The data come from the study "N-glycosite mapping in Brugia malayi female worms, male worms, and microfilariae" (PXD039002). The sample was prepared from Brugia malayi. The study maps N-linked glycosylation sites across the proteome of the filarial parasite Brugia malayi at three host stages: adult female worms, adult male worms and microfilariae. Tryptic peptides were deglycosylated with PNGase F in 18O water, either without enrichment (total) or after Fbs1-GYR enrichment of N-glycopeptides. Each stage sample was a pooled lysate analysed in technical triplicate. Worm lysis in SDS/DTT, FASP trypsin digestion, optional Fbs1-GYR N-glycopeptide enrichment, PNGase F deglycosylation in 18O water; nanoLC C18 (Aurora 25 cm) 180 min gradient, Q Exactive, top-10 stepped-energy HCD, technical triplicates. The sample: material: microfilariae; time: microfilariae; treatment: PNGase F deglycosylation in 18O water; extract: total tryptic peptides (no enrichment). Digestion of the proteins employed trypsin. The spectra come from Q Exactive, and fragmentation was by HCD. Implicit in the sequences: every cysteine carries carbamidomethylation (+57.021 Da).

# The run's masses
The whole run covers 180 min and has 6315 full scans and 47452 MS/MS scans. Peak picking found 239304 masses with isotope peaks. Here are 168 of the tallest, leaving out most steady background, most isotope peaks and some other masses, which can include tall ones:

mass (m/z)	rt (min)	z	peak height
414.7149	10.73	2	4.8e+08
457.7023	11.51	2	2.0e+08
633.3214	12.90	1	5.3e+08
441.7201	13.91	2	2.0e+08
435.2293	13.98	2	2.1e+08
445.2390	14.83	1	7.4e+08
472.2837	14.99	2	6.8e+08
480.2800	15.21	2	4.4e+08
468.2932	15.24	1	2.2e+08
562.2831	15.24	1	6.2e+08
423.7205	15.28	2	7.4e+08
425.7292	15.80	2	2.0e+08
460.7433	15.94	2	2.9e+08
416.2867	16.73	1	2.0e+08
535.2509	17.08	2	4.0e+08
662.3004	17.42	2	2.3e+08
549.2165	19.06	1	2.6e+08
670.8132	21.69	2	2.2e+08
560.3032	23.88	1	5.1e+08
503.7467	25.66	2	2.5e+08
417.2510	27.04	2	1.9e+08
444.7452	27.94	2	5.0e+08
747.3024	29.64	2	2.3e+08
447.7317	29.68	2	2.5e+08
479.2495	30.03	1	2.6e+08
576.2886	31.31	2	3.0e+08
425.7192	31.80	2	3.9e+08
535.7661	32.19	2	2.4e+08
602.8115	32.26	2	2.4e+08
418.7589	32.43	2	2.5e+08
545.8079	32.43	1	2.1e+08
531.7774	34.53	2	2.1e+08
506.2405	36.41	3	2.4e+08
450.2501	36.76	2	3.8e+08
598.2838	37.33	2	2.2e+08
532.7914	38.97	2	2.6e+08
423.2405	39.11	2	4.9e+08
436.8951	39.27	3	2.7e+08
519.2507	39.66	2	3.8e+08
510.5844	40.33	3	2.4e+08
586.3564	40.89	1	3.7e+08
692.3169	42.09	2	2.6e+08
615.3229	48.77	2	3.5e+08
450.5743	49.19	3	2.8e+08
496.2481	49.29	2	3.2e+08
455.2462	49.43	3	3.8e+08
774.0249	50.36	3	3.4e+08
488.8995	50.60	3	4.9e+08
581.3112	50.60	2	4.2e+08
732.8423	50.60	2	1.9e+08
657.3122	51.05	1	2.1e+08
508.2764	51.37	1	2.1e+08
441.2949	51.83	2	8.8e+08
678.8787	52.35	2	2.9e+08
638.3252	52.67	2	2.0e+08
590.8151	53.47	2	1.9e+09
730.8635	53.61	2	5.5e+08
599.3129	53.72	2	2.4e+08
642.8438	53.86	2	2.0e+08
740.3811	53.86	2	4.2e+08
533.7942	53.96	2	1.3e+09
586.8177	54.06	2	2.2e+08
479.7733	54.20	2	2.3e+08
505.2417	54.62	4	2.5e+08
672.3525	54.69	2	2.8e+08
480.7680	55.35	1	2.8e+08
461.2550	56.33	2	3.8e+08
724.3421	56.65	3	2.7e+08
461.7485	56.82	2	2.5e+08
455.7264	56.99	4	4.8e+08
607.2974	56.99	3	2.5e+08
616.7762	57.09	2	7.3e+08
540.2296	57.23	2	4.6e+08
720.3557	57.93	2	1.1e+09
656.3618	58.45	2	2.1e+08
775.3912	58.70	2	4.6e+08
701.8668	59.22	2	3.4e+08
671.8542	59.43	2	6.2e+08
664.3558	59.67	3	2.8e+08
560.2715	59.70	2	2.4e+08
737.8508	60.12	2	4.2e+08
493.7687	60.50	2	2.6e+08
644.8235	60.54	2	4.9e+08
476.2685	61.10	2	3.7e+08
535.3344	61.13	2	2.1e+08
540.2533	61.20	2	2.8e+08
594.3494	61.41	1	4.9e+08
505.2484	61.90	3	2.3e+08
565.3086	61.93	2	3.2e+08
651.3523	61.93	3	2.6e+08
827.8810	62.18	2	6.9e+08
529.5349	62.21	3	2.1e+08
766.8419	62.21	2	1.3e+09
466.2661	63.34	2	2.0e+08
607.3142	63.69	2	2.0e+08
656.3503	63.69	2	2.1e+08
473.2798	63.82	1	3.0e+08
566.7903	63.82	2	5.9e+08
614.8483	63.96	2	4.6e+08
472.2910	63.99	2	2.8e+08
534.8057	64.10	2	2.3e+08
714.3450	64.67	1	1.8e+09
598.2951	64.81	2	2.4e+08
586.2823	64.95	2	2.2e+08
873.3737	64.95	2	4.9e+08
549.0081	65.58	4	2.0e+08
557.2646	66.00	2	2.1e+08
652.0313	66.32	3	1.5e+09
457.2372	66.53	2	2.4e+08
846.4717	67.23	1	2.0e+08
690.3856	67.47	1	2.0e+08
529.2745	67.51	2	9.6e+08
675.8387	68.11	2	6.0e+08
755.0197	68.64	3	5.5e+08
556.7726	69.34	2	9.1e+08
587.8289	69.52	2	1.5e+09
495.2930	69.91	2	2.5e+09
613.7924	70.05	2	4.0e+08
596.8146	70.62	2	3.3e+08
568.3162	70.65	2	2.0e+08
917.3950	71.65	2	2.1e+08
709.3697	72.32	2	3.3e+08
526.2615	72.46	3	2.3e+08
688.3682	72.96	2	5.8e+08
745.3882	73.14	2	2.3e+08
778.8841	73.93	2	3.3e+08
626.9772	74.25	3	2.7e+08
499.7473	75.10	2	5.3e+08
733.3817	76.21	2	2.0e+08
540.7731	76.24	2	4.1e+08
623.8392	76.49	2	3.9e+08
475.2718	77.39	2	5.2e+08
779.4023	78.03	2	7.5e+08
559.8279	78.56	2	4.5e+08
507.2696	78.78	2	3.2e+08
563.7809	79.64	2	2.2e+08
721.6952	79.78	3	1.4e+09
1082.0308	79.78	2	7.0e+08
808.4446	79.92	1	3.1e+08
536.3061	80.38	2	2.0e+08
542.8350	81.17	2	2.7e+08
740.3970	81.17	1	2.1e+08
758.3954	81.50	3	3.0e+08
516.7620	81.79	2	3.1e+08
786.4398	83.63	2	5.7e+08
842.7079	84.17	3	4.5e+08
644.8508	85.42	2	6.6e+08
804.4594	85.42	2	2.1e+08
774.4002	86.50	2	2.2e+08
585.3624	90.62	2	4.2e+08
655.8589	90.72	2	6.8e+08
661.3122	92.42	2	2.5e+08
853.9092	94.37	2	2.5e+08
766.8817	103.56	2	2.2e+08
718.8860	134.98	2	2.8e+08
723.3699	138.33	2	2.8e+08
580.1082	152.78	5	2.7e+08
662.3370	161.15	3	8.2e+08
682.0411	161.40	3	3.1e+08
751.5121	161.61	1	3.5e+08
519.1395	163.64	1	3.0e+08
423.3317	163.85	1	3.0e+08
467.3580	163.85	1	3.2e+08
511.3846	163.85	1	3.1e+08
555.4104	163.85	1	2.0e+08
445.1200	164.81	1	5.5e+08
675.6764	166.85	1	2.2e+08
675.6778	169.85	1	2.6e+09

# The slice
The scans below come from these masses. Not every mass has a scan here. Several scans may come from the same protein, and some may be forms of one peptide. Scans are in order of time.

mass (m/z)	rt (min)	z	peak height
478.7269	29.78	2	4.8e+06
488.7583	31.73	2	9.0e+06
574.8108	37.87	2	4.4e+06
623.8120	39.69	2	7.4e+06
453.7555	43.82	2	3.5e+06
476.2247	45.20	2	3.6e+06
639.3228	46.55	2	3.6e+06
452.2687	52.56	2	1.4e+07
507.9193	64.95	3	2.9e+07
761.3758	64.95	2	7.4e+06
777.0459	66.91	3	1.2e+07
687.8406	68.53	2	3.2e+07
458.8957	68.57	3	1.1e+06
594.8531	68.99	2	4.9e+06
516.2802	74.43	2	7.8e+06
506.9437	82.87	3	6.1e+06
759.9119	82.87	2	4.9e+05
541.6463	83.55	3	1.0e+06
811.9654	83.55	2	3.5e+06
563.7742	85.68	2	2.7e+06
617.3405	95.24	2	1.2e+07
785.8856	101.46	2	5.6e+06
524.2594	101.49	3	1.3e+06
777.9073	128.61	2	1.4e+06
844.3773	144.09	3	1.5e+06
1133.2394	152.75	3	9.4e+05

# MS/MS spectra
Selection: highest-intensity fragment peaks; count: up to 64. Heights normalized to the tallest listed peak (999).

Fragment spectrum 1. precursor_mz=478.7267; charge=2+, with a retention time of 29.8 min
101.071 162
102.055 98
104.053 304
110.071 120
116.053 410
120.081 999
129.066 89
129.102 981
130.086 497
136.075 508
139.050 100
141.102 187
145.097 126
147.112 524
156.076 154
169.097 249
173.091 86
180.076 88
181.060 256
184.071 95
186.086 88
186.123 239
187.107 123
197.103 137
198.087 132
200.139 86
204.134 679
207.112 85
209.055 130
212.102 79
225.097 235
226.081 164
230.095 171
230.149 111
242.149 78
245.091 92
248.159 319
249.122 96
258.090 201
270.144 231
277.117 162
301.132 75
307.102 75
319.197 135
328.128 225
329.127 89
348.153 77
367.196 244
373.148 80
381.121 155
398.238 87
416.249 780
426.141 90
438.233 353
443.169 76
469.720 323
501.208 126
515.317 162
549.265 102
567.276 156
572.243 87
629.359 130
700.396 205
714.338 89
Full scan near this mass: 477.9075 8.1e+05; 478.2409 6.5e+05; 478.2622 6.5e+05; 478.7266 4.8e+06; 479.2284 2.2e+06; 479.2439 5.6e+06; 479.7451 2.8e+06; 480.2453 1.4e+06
Annotation:
- 101.071: a1
- 102.055: Imm-E
- 120.081: Imm-F
- 129.102: y1-H2O
- 130.086: y1-NH3
- 136.075: Imm-Y
- 147.112: y1
- 186.123: y2-H2O
- 187.107: y2-NH3
- 204.134: y2
- 225.097: b2-H2O
- 226.081: b2-NH3
- 249.122: int. FE-CO
- 277.117: int. FE
- 348.153: int. FEA
- 367.196: y3
- 373.148: b3-NH3
- 438.233: y4
- 469.720: p-H2O(2+)
- 501.208: b4-H2O
- 549.265: y5-H2O
- 567.276: y5
- 572.243: b5-H2O
- 714.338: y6
Possible peptides:
#1 QNFEAYGK, probability 99%

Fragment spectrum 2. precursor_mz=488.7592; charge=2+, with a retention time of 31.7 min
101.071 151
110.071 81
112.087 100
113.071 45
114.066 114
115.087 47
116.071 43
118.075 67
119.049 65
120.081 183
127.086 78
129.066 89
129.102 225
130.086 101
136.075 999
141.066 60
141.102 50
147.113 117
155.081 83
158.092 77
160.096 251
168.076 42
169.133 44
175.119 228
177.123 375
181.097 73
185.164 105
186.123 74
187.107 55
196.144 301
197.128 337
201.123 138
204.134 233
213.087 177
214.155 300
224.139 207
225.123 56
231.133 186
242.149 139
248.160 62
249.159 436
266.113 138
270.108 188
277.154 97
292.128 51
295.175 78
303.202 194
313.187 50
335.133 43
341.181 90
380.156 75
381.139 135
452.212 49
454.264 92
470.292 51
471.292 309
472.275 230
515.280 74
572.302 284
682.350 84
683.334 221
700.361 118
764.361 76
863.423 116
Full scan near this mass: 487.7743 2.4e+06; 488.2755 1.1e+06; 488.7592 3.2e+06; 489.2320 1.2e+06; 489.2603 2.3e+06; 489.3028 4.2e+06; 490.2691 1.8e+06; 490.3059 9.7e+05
Annotation:
- 101.071: Imm-Q
- 129.102: y1-H2O
- 130.086: y1-NH3
- 136.075: Imm-Y
- 147.113: y1
- 186.123: y2-H2O
- 187.107: y2-NH3
- 204.134: y2
- 249.159: a2
- 270.108: int. GPD
- 277.154: b2
- 303.202: y3
- 515.280: y5
- 572.302: y6
- 682.350: y7-H2O
- 683.334: y7-NH3
- 700.361: y7
- 863.423: y8
Possible peptides:
#1 IYQGPDVGK, probability 99%

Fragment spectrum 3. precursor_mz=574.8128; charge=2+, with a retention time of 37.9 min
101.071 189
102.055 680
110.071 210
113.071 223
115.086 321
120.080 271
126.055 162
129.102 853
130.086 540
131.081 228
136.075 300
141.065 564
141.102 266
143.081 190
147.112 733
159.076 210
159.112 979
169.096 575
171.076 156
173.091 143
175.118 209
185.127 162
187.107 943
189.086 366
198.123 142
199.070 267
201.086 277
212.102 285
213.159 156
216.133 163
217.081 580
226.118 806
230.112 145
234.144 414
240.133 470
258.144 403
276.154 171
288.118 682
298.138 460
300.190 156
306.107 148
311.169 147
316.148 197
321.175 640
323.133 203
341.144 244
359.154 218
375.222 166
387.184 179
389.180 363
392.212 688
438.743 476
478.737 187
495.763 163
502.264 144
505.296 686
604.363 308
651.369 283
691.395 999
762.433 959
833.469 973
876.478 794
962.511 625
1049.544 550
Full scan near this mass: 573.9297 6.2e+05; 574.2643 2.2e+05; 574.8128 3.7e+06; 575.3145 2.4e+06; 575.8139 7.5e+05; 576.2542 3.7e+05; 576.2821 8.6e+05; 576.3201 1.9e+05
Annotation:
- 102.055: Imm-E
- 115.086: int. AA-CO
- 129.102: y1-H2O
- 130.086: y1-NH3
- 131.081: int. AS-CO
- 141.065: int. AS-H2O
- 143.081: int. AA
- 147.112: y1
- 159.076: int. AS
- 159.112: a2
- 169.096: b2-H2O
- 173.091: int. EA-CO
- 185.127: int. LA
- 187.107: b2
- 189.086: int. SE-CO
- 199.070: int. SE-H2O
- 201.086: int. EA
- 212.102: int. AAS-H2O
- 213.159: int. VL
- 216.133: y2-H2O
- 217.081: int. SE
- 230.112: int. AAS
- 234.144: y2
- 240.133: int. ASV-H2O
- 258.144: int. ASV
- 288.118: int. SEA
- 298.138: b3-H2O
- 300.190: int. SVL
- 316.148: b3
- 321.175: y3
- 359.154: int. SEAA
- 387.184: b4
- 392.212: y4
- 505.296: y5
- 604.363: y6
- 691.395: y7
- 762.433: y8
- 833.469: y9
- 962.511: y10
- 1049.544: y11
Possible peptides:
#1 VSEAASVLASSK, probability 99%

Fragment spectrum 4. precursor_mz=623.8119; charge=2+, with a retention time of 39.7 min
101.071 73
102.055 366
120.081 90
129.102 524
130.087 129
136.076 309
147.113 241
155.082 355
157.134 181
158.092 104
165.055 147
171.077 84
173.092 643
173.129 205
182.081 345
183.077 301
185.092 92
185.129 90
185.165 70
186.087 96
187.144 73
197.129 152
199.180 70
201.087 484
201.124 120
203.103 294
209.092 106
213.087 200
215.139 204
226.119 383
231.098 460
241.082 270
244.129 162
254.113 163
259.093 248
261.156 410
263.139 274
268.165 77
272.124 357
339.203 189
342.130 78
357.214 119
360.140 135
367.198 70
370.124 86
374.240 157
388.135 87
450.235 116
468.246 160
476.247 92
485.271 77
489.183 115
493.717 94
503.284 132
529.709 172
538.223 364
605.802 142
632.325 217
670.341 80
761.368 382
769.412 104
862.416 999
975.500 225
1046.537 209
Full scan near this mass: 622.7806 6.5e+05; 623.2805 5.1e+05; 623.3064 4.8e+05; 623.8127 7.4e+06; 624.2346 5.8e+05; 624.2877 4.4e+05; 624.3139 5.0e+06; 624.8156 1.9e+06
Annotation:
- 102.055: a1
- 129.102: y1-H2O
- 130.087: y1-NH3
- 147.113: y1
- 157.134: int. AL-CO
- 173.092: a2
- 183.077: b2-H2O
- 185.129: int. AL
- 187.144: int. LT-CO
- 197.129: int. LT-H2O
- 201.087: b2
- 203.103: int. TE-CO
- 213.087: int. TE-H2O
- 215.139: int. LT
- 231.098: int. TE
- 241.082: int. EE-H2O
- 244.129: a3
- 254.113: b3-H2O
- 259.093: int. EE
- 261.156: y2
- 272.124: b3
- 342.130: int. TEE-H2O
- 357.214: y3-NH3
- 360.140: int. TEE
- 367.198: b4-H2O
- 370.124: int. EEE-H2O
- 374.240: y3
- 388.135: int. EEE
- 468.246: b5-H2O
- 485.271: y4-H2O
- 489.183: int. TEEE
- 503.284: y4
- 632.325: y5
- 761.368: y6
- 862.416: y7
- 975.500: y8
- 1046.537: y9
Possible peptides:
#1 EAALTEEELNK, probability 99%

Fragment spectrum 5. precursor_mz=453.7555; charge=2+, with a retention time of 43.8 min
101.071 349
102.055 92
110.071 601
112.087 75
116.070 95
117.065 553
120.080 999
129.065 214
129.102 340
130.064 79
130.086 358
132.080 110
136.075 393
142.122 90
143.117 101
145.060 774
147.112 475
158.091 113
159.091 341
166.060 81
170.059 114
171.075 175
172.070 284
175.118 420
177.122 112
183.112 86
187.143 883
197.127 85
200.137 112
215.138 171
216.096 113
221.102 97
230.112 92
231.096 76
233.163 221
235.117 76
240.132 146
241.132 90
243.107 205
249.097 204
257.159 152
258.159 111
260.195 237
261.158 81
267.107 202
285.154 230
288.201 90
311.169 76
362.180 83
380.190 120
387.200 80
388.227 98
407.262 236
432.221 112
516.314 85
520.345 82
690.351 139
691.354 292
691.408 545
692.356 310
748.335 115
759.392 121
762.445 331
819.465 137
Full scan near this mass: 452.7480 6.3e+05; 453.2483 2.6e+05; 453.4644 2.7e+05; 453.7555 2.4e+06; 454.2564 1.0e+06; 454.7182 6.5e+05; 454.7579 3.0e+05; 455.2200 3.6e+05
Annotation:
- 117.065: a2
- 120.080: Imm-F
- 129.102: y1-H2O
- 130.086: y1-NH3
- 145.060: b2
- 147.112: y1
- 216.096: b3
- 243.107: int. AGN
- 260.195: y2
- 285.154: int. GNI
- 407.262: y3
- 432.221: int. GNIF
- 520.345: y4
- 691.408: y6
- 762.445: y7
- 819.465: y8
Possible peptides:
#1 SGAGNIFIK, probability 99%

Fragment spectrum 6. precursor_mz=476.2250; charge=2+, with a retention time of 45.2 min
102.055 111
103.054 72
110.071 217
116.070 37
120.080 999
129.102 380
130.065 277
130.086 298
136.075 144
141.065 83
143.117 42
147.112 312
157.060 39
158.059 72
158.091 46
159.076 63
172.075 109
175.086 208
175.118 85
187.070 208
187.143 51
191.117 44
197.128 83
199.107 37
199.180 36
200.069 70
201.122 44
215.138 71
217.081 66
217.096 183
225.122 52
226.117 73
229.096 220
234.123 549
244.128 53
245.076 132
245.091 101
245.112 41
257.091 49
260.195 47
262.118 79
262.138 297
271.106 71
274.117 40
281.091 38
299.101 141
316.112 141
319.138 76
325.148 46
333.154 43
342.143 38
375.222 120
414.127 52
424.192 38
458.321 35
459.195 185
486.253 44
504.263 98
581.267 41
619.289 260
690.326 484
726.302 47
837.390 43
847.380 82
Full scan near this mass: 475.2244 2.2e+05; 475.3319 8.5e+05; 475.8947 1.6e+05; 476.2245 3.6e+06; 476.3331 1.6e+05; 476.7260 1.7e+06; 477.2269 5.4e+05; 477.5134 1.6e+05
Annotation:
- 102.055: Imm-E
- 120.080: Imm-F
- 129.102: y1-H2O
- 130.086: y1-NH3
- 147.112: y1
- 159.076: int. AD-CO
- 187.070: int. AD
- 217.081: int. DE-CO
- 234.123: a2
- 244.128: y2-H2O
- 245.076: int. DE
- 245.091: b2-NH3
- 245.112: y2-NH3
- 262.118: b2
- 262.138: y2
- 316.112: int. ADE
- 333.154: b3
- 375.222: y3
- 486.253: y4-H2O
- 504.263: y4
- 619.289: y5
- 690.326: y6
- 837.390: y7
Possible peptides:
#1 NFADELDK, probability 99%

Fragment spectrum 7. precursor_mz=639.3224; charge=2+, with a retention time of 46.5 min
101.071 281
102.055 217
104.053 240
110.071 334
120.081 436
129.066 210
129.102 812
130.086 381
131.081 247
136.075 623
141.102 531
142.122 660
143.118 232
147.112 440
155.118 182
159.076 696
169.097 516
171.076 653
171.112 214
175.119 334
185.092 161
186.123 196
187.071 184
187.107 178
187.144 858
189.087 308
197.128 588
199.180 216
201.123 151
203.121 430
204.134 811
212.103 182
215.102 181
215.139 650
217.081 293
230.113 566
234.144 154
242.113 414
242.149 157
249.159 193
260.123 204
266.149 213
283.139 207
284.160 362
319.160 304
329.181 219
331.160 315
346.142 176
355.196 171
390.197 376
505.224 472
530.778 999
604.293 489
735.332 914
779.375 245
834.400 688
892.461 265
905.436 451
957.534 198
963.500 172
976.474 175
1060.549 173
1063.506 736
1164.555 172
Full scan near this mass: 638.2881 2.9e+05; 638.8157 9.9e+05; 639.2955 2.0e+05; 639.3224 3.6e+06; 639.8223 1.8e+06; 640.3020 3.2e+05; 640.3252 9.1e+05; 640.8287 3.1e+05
Annotation:
- 104.053: Imm-M
- 129.102: y1-H2O
- 130.086: y1-NH3
- 147.112: y1
- 186.123: y2-H2O
- 187.107: y2-NH3
- 187.144: a2
- 197.128: b2-H2O
- 204.134: y2
- 212.103: int. SAA-H2O
- 215.139: b2
- 230.113: int. SAA
- 242.113: int. TSA-H2O
- 242.149: int. AAV
- 260.123: int. TSA
- 284.160: b3-H2O
- 319.160: y3
- 329.181: int. SAAV
- 331.160: int. TSAA
- 346.142: int. MVD
- 355.196: b4-H2O
- 390.197: y4
- 505.224: y5
- 604.293: y6
- 735.332: y7
- 834.400: y8
- 905.436: y9
- 976.474: y10
- 1063.506: y11
- 1164.555: y12
Possible peptides:
#1 ITSAAVMVDADGK, probability 99%

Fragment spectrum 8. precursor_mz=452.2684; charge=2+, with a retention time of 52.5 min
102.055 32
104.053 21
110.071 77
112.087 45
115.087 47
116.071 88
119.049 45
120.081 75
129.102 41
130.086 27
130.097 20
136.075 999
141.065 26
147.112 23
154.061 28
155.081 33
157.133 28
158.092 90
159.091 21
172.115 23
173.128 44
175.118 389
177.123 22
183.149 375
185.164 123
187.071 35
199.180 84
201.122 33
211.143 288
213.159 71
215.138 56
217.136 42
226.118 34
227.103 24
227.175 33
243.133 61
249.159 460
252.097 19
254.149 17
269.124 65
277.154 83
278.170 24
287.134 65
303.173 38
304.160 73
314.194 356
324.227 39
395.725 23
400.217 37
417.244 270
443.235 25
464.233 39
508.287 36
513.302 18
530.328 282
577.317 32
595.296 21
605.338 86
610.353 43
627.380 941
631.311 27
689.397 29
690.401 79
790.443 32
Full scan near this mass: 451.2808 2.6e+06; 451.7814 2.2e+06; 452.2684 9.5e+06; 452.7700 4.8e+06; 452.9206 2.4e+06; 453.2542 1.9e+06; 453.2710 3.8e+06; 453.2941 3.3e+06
Annotation:
- 102.055: Imm-E
- 112.087: Imm-R-NH3
- 136.075: Imm-Y
- 158.092: y1-NH3
- 175.118: y1
- 183.149: int. PL-CO
- 199.180: int. LI-CO
- 211.143: int. PL
- 215.138: int. IE-CO
- 227.175: int. LI
- 243.133: int. IE
- 249.159: a2
- 277.154: b2
- 287.134: y2-NH3
- 304.160: y2
- 314.194: y5(2+)
- 324.227: int. PLI
- 395.725: y6(2+)
- 400.217: y3-NH3
- 417.244: y3
- 513.302: y4-NH3
- 530.328: y4
- 610.353: y5-NH3
- 627.380: y5
- 790.443: y6
Possible peptides:
#1 IYPLIER, probability 95%

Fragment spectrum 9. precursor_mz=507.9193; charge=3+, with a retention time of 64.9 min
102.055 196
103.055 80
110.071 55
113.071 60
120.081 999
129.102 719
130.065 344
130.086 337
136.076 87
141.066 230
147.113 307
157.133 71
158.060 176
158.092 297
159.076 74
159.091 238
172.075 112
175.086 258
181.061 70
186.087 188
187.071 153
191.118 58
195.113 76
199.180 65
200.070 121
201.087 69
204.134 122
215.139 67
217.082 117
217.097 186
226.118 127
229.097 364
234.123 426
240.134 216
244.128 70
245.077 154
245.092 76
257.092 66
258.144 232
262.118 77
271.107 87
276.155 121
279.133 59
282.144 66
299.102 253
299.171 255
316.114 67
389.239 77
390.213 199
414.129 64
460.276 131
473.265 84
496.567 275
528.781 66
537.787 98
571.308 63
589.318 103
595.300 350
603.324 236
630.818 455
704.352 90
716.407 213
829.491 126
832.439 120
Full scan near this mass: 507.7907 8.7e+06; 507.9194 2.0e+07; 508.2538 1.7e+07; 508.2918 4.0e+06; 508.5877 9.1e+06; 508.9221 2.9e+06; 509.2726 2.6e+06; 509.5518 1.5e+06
Against scan 6, the neutral mass is about 570.30 Da heavier. The peaks in common include scan 6's b2 and y1. Moved by the same mass: scan 6's y2 to 832.439 (y7 here).
Annotation:
- 102.055: Imm-E
- 120.081: Imm-F
- 129.102: y1-H2O
- 130.086: y1-NH3
- 147.113: y1
- 234.123: a2
- 245.092: b2-NH3
- 258.144: y2-H2O
- 262.118: b2
- 276.155: y2
- 316.114: int. ADE
- 389.239: y3
- 460.276: y4
- 473.265: y8(2+)
- 528.781: y9-H2O(2+)
- 537.787: y9(2+)
- 571.308: y5-H2O
- 589.318: y5
- 595.300: y10(2+)
- 630.818: y11(2+)
- 704.352: y12(2+)
- 832.439: y7
Possible peptides:
#1 NFADELDKEALEK, probability 99%

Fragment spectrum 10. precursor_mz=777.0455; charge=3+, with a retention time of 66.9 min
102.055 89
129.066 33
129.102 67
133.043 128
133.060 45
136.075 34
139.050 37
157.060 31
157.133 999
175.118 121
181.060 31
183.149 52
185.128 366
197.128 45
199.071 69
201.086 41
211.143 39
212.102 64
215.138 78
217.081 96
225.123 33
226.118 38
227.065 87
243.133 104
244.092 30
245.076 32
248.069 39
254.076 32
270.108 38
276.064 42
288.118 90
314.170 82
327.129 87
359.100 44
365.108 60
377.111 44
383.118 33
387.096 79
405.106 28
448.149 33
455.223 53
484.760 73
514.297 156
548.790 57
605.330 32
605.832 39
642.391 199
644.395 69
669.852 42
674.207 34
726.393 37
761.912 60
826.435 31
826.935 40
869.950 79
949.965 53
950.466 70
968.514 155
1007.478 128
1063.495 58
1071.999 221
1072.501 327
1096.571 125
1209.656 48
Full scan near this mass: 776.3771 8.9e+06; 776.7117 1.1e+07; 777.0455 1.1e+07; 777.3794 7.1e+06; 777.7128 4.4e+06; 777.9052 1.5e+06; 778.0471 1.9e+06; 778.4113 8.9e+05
Annotation:
- 102.055: Imm-E
- 129.066: int. GA
- 133.043: Imm-C(cam)
- 157.133: a2
- 175.118: y1
- 183.149: int. PL-CO
- 185.128: b2
- 199.071: int. SE-H2O
- 201.086: int. EA
- 211.143: int. PL
- 212.102: int. PN
- 215.138: int. IE-CO
- 217.081: int. SE
- 225.123: int. IE-H2O
- 226.118: int. GAP
- 227.065: int. ED-H2O
- 243.133: int. IE
- 245.076: int. ED
- 248.069: int. CS
- 270.108: int. SEA-H2O
- 276.064: int. DC
- 288.118: int. SEA
- 314.170: b3
- 327.129: int. PND
- 359.100: int. CSE-H2O
- 377.111: int. CSE
- 387.096: int. EDC-H2O
- 405.106: int. EDC
- 448.149: int. CSEA
- 455.223: int. PNDK
- 484.760: y8(2+)
- 514.297: y4
- 548.790: y10(2+)
- 605.330: y11(2+)
- 605.832: y11(2+) 13C
- 642.391: y5
- 669.852: y12(2+)
- 726.393: y13(2+)
- 761.912: y14(2+)
- 826.435: y15(2+)
- 826.935: y15(2+) 13C
- 869.950: y16(2+)
- 949.965: y17(2+)
- 950.466: y17(2+) 13C
- 968.514: y8
- 1007.478: y18(2+)
- 1063.495: y19-NH3(2+)
- 1071.999: y19(2+)
- 1072.501: y19(2+) 13C
- 1096.571: y10
- 1209.656: y11
Possible peptides:
#1 AIEDCSEALEIGAPNDKPLER via the M+2 peak, probability 99%

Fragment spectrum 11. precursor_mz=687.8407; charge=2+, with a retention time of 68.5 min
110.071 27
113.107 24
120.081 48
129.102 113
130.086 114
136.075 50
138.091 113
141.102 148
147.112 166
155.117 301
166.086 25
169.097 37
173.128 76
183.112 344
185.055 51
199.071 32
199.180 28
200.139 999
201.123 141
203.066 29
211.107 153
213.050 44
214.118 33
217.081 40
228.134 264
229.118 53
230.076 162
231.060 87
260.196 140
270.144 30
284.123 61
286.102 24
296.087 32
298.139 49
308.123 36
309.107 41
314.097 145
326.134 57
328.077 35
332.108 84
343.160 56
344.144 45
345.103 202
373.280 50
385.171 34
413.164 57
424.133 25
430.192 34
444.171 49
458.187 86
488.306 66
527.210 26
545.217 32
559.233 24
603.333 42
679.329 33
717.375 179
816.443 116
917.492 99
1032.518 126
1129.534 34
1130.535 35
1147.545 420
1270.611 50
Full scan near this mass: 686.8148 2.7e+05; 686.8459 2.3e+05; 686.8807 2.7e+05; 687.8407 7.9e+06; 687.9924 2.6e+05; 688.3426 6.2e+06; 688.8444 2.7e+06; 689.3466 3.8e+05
Annotation:
- 129.102: y1-H2O
- 130.086: y1-NH3
- 147.112: y1
- 173.128: int. TV-CO
- 183.112: int. TV-H2O
- 199.071: int. DT-H2O
- 200.139: a2
- 201.123: int. TV
- 203.066: int. DD-CO
- 211.107: b2-NH3
- 214.118: int. VN
- 217.081: int. DT
- 228.134: b2
- 229.118: int. LD
- 230.076: int. ND
- 231.060: int. DD
- 260.196: y2
- 314.097: int. DDT-H2O
- 326.134: b3-NH3
- 332.108: int. DDT
- 343.160: b3
- 344.144: int. LDD
- 345.103: int. NDD
- 373.280: y3
- 430.192: a4
- 444.171: int. VNDD
- 458.187: b4
- 488.306: y4
- 559.233: b5
- 603.333: y5
- 679.329: p-NH3(2+)
- 717.375: y6
- 816.443: y7
- 917.492: y8
- 1032.518: y9
- 1129.534: y10-H2O
- 1130.535: y10-H2O 13C
- 1147.545: y10
Possible peptides:
#1 NLDDTVNDDILK, probability 99%

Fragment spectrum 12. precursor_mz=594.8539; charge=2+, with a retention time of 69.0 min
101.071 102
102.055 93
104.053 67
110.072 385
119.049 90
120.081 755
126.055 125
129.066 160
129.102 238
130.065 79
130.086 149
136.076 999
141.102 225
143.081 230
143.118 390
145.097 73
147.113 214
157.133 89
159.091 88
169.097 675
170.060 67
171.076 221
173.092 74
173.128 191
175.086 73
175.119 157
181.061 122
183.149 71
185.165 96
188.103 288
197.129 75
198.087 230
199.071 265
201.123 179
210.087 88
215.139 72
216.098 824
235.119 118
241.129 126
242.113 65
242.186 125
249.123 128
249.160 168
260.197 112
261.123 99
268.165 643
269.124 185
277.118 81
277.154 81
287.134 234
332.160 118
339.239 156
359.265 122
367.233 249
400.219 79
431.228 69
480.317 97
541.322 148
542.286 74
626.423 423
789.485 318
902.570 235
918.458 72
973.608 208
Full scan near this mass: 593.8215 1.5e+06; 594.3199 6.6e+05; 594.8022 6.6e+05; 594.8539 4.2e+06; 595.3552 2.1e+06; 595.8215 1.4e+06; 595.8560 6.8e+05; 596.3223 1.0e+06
Annotation:
- 129.102: y1-H2O
- 130.086: y1-NH3
- 136.076: Imm-Y
- 147.113: y1
- 188.103: a2
- 198.087: b2-H2O
- 199.071: b2-NH3
- 216.098: b2
- 242.186: y2-H2O
- 260.197: y2
- 268.165: int. PAV
- 269.124: b3-H2O
- 287.134: b3
- 332.160: int. YPA
- 359.265: y3
- 367.233: int. PAVV
- 400.219: b4
- 431.228: int. YPAV
- 480.317: int. PAVVL
- 626.423: y6
- 789.485: y7
- 902.570: y8
- 973.608: y9
Possible peptides:
#1 NTALYPAVVLK, probability 99%

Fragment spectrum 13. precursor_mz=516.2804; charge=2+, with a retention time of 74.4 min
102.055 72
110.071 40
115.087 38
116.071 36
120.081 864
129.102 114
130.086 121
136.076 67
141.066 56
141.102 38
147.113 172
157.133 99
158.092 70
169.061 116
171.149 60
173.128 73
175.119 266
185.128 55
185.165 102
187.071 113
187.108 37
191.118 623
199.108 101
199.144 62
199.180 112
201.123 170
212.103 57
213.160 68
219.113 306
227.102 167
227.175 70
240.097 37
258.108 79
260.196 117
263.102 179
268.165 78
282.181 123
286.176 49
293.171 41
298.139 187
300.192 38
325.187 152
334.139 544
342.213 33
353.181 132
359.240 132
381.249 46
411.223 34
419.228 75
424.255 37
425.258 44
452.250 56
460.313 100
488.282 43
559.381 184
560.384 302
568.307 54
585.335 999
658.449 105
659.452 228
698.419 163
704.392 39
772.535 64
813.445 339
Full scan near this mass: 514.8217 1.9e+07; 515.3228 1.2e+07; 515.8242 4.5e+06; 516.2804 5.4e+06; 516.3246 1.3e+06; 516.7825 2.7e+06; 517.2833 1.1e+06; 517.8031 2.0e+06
Annotation:
- 102.055: Imm-E
- 120.081: Imm-F
- 157.133: int. AL-CO
- 158.092: y1-NH3
- 175.119: y1
- 185.128: int. AL
- 191.118: a2
- 199.108: int. PE-CO
- 219.113: b2
- 227.102: int. PE
- 263.102: int. FD
- 293.171: y5(2+)
- 298.139: int. PEA
- 334.139: b3
- 342.213: y3-NH3
- 359.240: y3
- 411.223: int. IPEA
- 488.282: y4
- 568.307: y5-NH3
- 585.335: y5
- 698.419: y6
- 813.445: y7
Possible peptides:
#1 AFDIPEALR, probability 99%
Likely also present: EGALVVSLIK/2 at m/z 514.82, with y1 147.113, b2 187.071, b3 258.108, y2 260.196, y4 460.313, y5 559.381, y6 658.449

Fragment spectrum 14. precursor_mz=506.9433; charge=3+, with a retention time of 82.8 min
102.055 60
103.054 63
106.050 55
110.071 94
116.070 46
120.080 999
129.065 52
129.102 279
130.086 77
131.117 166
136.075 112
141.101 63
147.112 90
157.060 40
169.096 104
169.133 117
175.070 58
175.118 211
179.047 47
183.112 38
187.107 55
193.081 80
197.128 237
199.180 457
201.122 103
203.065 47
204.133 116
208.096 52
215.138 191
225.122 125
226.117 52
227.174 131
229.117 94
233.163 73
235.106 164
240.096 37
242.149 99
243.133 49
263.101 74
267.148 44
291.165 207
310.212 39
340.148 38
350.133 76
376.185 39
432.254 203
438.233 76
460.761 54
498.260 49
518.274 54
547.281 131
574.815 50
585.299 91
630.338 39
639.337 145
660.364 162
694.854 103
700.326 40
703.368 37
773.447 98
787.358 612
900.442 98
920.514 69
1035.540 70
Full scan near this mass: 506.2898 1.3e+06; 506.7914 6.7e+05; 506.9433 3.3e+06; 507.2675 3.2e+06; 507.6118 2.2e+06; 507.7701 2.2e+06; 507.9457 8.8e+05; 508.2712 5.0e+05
Annotation:
- 102.055: Imm-E
- 120.080: Imm-F
- 175.118: y1
- 225.122: b2-NH3
- 242.149: b2
- 376.185: int. LDF
- 432.254: y3
- 460.761: y7(2+)
- 518.274: y8(2+)
- 547.281: y4
- 574.815: y9(2+)
- 630.338: y10-H2O(2+)
- 639.337: y10(2+)
- 660.364: y5
- 694.854: y11-NH3(2+)
- 703.368: y11(2+)
- 773.447: y6
- 920.514: y7
- 1035.540: y8
Possible peptides:
#1 LQELDFLLDKER, probability 99%
Likely also present: LLSDFFSGK/2 at m/z 507.27, with y1 147.112, y2 204.133, b2 227.174, y3 291.165, y4 438.233, y5 585.299, y6 700.326, y7 787.358, y8 900.442

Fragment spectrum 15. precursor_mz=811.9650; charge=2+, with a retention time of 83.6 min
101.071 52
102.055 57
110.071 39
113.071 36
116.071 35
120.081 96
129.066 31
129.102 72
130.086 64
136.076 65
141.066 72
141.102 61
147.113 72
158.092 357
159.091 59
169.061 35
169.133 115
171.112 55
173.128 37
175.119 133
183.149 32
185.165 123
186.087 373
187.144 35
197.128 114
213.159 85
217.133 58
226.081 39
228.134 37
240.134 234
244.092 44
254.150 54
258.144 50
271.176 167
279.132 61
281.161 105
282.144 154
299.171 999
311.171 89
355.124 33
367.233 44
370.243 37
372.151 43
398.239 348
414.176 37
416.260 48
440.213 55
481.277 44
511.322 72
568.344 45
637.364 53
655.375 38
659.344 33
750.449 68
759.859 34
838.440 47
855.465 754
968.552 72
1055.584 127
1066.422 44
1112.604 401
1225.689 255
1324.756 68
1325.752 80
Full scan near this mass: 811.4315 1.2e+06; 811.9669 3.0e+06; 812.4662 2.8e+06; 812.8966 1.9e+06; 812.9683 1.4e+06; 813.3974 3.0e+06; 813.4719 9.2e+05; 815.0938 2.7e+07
Annotation:
- 101.071: Imm-Q
- 102.055: Imm-E
- 158.092: a2
- 169.061: b2-NH3
- 169.133: int. PV-CO
- 171.112: int. IG
- 175.119: y1
- 185.165: int. LV-CO
- 186.087: b2
- 197.128: int. PV
- 213.159: int. LV
- 226.081: int. NE-H2O
- 240.134: int. IGS-H2O
- 244.092: int. NE
- 258.144: int. IGS
- 271.176: a3
- 281.161: b3-H2O
- 282.144: b3-NH3
- 299.171: b3
- 311.171: int. PVN
- 370.243: a4
- 372.151: int. NEQ
- 398.239: b4
- 416.260: y3
- 440.213: int. PVNE
- 511.322: b5
- 568.344: b6
- 637.364: b7-H2O
- 655.375: b7
- 659.344: y5
- 750.449: b8-H2O
- 838.440: y7-NH3
- 855.465: y7
- 968.552: y8
- 1055.584: y9
- 1112.604: y10
- 1225.689: y11
- 1324.756: y12
- 1325.752: y12 13C
Possible peptides:
#1 NALVIGSIPVNEQLR, probability 99%

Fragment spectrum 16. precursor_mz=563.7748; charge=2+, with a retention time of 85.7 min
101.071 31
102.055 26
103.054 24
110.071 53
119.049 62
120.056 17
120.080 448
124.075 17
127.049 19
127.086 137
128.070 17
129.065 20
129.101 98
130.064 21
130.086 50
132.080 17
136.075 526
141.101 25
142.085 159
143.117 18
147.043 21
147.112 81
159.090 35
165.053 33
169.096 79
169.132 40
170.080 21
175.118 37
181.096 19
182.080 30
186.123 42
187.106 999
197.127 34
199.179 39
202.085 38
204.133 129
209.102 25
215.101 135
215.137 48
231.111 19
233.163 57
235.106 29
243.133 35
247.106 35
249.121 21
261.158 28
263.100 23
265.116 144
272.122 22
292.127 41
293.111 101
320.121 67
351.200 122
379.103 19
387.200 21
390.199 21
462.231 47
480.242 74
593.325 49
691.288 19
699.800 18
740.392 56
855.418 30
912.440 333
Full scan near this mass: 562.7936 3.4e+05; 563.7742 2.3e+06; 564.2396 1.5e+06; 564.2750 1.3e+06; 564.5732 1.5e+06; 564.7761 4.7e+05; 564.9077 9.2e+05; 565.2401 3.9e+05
Annotation:
- 102.055: Imm-E
- 120.080: Imm-F
- 129.101: y1-H2O
- 130.086: y1-NH3
- 147.112: y1
- 186.123: y2-H2O
- 187.106: a2
- 204.133: y2
- 215.101: b2
- 215.137: int. IE-CO
- 233.163: int. FI-CO
- 235.106: int. DF-CO
- 243.133: int. IE
- 261.158: int. FI
- 263.100: int. DF
- 272.122: b3
- 320.121: int. GDF
- 351.200: y3
- 390.199: int. FIE
- 462.231: y4-H2O
- 480.242: y4
- 593.325: y5
- 740.392: y6
- 855.418: y7
- 912.440: y8
Possible peptides:
#1 DVGDFIEFGK, probability 99%

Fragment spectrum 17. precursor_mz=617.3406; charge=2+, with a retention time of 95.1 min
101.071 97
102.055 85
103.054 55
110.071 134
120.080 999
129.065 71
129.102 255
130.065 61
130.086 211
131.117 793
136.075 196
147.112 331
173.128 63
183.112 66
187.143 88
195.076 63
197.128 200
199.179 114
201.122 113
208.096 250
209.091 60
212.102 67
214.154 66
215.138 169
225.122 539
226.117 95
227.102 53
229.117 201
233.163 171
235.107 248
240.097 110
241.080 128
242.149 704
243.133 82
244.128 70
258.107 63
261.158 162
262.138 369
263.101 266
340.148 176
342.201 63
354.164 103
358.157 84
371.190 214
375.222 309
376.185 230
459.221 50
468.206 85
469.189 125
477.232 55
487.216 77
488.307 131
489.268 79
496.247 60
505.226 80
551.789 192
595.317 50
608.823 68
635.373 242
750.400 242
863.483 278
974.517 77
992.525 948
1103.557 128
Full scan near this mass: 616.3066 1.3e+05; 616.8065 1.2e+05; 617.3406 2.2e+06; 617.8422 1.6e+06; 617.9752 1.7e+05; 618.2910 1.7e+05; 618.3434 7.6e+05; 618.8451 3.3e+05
Compared with scan 14, this peptide measures about 285.14 Da lighter. The peaks in common include that scan's b2. Shifted by that mass: that scan's y3 to 147.112 (y1 here), y4 to 262.138 (y2 here), y5 to 375.222 (y3 here), y6 to 488.307 (y4 here), y7 to 635.373 (y5 here).
Annotation:
- 101.071: Imm-Q
- 102.055: Imm-E
- 120.080: Imm-F
- 129.102: y1-H2O
- 130.086: y1-NH3
- 147.112: y1
- 201.122: int. LD-CO
- 214.154: a2
- 215.138: int. EL-CO
- 225.122: b2-NH3
- 229.117: int. LD
- 233.163: int. FL-CO
- 235.107: int. DF-CO
- 240.097: int. QE-H2O
- 242.149: b2
- 243.133: int. EL
- 244.128: y2-H2O
- 258.107: int. QE
- 261.158: int. FL
- 262.138: y2
- 263.101: int. DF
- 340.148: int. ELD-H2O
- 342.201: int. LLD
- 354.164: b3-NH3
- 358.157: int. ELD
- 371.190: b3
- 375.222: y3
- 376.185: int. LDF
- 488.307: y4
- 489.268: int. LDFL
- 505.226: int. ELDF
- 551.789: y9-H2O(2+)
- 608.823: p-NH3(2+)
- 635.373: y5
- 750.400: y6
- 863.483: y7
- 974.517: y8-H2O
- 992.525: y8
- 1103.557: y9-NH3
Possible peptides:
#1 LQELDFLLDK, probability 99%

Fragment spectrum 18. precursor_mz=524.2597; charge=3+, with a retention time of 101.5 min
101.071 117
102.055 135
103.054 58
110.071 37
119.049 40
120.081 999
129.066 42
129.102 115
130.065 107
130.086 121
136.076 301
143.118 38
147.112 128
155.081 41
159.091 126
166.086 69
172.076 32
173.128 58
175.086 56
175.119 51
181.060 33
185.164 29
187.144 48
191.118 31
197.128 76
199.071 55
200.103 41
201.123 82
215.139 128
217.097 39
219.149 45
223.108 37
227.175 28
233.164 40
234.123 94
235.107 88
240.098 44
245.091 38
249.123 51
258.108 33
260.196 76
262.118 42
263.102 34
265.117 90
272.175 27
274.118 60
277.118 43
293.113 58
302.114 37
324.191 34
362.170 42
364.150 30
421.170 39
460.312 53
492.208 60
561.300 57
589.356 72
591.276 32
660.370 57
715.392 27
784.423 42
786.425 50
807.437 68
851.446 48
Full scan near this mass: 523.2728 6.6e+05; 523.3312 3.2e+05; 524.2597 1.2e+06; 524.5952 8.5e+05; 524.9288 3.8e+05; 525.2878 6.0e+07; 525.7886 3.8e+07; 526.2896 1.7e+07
Annotation:
- 101.071: Imm-Q
- 102.055: Imm-E
- 120.081: Imm-F
- 129.102: y1-H2O
- 130.086: y1-NH3
- 136.076: Imm-Y
- 147.112: y1
- 173.128: int. SL-CO
- 187.144: y3(2+)
- 200.103: int. QA
- 201.123: int. SL
- 227.175: int. LL
- 235.107: int. DF-CO
- 240.098: int. EQ-H2O
- 249.123: int. FE-CO
- 258.108: int. EQ
- 260.196: y2
- 263.102: int. DF
- 265.117: a2
- 277.118: int. FE
- 293.113: b2
- 364.150: int. FES
- 421.170: b3
- 460.312: y4
- 492.208: b4
- 589.356: y5
- 591.276: b5
- 851.446: y7
Possible peptides:
#1 YEQAVEDFESLLK, probability 99%

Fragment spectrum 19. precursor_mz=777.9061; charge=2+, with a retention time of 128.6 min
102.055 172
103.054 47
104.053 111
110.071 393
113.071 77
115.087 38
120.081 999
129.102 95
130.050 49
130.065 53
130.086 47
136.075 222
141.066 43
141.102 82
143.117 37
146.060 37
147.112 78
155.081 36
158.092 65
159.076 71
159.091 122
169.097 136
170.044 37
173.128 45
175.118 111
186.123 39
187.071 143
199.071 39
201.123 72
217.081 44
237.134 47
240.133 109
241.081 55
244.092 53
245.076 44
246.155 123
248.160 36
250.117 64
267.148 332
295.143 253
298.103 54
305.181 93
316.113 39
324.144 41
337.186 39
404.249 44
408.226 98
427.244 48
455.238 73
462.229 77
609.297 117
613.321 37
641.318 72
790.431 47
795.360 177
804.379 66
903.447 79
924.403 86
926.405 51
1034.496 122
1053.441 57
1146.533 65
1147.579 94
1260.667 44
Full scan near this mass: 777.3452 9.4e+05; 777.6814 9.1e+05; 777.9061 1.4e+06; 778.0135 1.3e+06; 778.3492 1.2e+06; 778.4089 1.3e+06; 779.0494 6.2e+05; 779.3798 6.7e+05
Annotation:
- 102.055: Imm-E
- 120.081: Imm-F
- 129.102: y1-H2O
- 130.086: y1-NH3
- 147.112: y1
- 201.123: y2-NH3
- 267.148: a2
- 295.143: b2
- 298.103: int. DEA-H2O
- 305.181: y3
- 316.113: int. DEA
- 404.249: y4
- 408.226: b3
- 790.431: y8
- 1034.496: y10
- 1147.579: y11
- 1260.667: y12
Possible peptides:
#1 FFILDEADSLVSAK, probability 99%
Likely also present: AFVHWYVGEGMEEGEFSEAR/3 at m/z 777.34, with y1 175.118, y2 246.155, b4 455.238, y4 462.229, y5 609.297, b5 641.318, y7 795.360, b6 804.379, b7 903.447, y8 924.403, y9 1053.441, b10 1146.533

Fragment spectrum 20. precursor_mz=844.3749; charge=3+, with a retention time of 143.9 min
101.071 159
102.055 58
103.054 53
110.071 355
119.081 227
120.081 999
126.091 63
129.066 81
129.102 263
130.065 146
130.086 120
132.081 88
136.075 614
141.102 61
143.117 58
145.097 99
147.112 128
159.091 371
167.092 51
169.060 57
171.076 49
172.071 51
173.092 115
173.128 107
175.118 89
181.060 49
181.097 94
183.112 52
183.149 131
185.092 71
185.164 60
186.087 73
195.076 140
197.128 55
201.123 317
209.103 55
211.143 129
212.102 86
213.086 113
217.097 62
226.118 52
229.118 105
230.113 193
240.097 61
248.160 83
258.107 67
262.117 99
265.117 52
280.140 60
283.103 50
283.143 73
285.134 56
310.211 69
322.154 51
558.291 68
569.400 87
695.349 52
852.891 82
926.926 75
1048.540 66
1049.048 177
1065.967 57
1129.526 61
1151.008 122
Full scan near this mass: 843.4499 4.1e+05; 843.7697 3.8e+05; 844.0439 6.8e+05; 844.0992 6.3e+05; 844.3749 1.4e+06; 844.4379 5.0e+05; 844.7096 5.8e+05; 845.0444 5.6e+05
Annotation:
- 101.071: Imm-Q
- 102.055: Imm-E
- 110.071: Imm-H
- 120.081: Imm-F
- 129.102: y1-H2O
- 130.086: y1-NH3
- 136.075: Imm-Y
- 147.112: y1
- 159.091: Imm-W
- 172.071: int. GN
- 186.087: int. QG
- 209.103: int. AH
- 212.102: b2-H2O
- 213.086: b2-NH3
- 230.113: b2
- 248.160: y2
- 265.117: int. YT
- 280.140: int. AAH
- 285.134: int. HF
- 558.291: y4
- 695.349: y5
- 852.891: y14(2+)
- 1129.526: y9
- 1151.008: y19(2+)
Possible peptides:
#1 TQGNDYFGQGFWYEAAHFYTK via the M+1 peak, probability 90%

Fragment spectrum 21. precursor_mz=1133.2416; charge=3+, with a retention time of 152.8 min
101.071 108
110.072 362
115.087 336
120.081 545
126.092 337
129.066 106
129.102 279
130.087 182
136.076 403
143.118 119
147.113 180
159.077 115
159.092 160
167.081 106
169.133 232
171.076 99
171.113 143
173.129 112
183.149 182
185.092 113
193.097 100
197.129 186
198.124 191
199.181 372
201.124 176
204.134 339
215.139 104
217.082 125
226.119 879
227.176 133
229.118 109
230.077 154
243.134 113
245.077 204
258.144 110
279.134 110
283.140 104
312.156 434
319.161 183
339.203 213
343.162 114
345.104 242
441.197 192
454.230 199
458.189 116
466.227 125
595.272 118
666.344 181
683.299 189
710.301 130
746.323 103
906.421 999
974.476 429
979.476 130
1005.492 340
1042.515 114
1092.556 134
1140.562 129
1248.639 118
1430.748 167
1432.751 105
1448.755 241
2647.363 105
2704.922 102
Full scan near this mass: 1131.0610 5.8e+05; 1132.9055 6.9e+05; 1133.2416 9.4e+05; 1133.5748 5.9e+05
Annotation:
- 101.071: Imm-Q
- 110.072: Imm-H
- 120.081: Imm-F
- 129.102: y1-H2O
- 130.087: y1-NH3
- 143.118: int. LG-CO
- 147.113: y1
- 169.133: int. VP-CO
- 171.113: int. LG
- 173.129: int. VT-CO
- 197.129: int. VP
- 198.124: int. PQ-CO
- 199.181: a2
- 201.124: int. VT
- 204.134: y2
- 215.139: int. LE-CO
- 217.082: int. ED-CO
- 226.119: int. PQ
- 227.176: b2
- 229.118: int. DI
- 230.077: int. DN
- 243.134: int. LE
- 245.077: int. ED
- 258.144: int. GVT
- 312.156: int. PVD
- 319.161: y3
- 339.203: int. PQI
- 343.162: int. IDN
- 345.104: int. DND
- 441.197: int. PVDE
- 454.230: int. PQID
- 458.189: int. IDND
- 466.227: y4
- 595.272: y5
- 666.344: b12-H2O(2+)
- 683.299: int. PQIDND
- 710.301: y6
- 906.421: y8
- 974.476: y17(2+)
- 979.476: b8
- 1005.492: y9
- 1092.556: b9
- 1248.639: b11
- 1430.748: b13-H2O
- 1448.755: b13
Possible peptides:
#1 LLEDIEEHLGVTVPQIDNDFIVPVDEFDGK via the M+2 peak, probability 90%

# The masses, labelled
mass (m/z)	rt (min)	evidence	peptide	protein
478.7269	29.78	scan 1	QNFEAYGK	Polyadenylate-binding protein (A0A1P6CAQ7)
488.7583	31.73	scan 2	IYQGPDVGK	Polyadenylate-binding protein (A0A1P6CAQ7)
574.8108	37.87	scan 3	VSEAASVLASSK	Polyadenylate-binding protein (A0A1P6CAQ7)
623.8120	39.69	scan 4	EAALTEEELNK	Bm2551 (A0A8L7SZK8)
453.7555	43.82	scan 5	SGAGNIFIK	Polyadenylate-binding protein (A0A1P6CAQ7)
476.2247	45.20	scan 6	NFADELDK	Polyadenylate-binding protein (A0A1P6CAQ7)
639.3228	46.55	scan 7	ITSAAVMVDADGK	Polyadenylate-binding protein (A0A1P6CAQ7)
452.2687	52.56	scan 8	IYPLIER	Polyadenylate-binding protein (A0A1P6CAQ7)
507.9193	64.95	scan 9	NFADELDKEALEK	Polyadenylate-binding protein (A0A1P6CAQ7)
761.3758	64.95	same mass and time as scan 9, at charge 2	NFADELDKEALEK	Polyadenylate-binding protein (A0A1P6CAQ7)
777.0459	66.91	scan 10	AIEDCSEALEIGAPNDKPLER via the M+2 peak	Bm2551 (A0A8L7SZK8)
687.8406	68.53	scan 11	NLDDTVNDDILK	Polyadenylate-binding protein (A0A1P6CAQ7)
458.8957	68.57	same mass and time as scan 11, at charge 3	NLDDTVNDDILK	Polyadenylate-binding protein (A0A1P6CAQ7)
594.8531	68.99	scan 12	NTALYPAVVLK	ATP-dependent RNA helicase (A0A0K0JPY6)
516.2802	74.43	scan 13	AFDIPEALR	ATP-dependent RNA helicase (A0A0K0JPY6)
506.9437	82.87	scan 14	LQELDFLLDKER	Bm59
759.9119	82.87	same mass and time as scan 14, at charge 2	LQELDFLLDKER	Bm59
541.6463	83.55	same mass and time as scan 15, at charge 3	NALVIGSIPVNEQLR	ATP-dependent RNA helicase (A0A0K0JPY6)
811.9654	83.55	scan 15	NALVIGSIPVNEQLR	ATP-dependent RNA helicase (A0A0K0JPY6)
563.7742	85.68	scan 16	DVGDFIEFGK	Bm59
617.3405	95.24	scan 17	LQELDFLLDK	Bm59
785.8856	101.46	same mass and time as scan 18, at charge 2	YEQAVEDFESLLK	Bm2551 (A0A8L7SZK8)
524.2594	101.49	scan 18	YEQAVEDFESLLK	Bm2551 (A0A8L7SZK8)
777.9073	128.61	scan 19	FFILDEADSLVSAK	ATP-dependent RNA helicase (A0A0K0JPY6)
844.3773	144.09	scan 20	TQGNDYFGQGFWYEAAHFYTK via the M+1 peak	Bm2551 (A0A8L7SZK8)
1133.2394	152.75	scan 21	LLEDIEEHLGVTVPQIDNDFIVPVDEFDGK via the M+2 peak	ATP-dependent RNA helicase (A0A0K0JPY6)

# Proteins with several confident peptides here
- Scans 1, 2, 3, 5, 6, 7, 8, 9 and 11: 9 peptides of Polyadenylate-binding protein (Bm7261, A0A1P6CAQ7). These scans cover residues 103-111, 205-217, 225-237, 310-329, 598-613 and 640-651 of its 655 residues.
- Scans 4, 10, 18 and 20: 4 peptides of Bm2551 (Bm1_18850, A0A8L7SZK8). These scans cover residues 83-93, 103-123, 156-176 and 188-200 of its 269 residues.
- Scans 12, 13, 15, 19 and 21: 5 peptides of ATP-dependent RNA helicase (Bm6864, A0A0K0JPY6). These scans cover residues 212-231, 317-331, 363-376 and 650-679 of its 729 residues.
- Scans 14, 16 and 17: 3 peptides of MFS domain-containing protein (Bm59, A0A4E9FF08). These scans cover residues 5-14 and 269-280 of its 526 residues.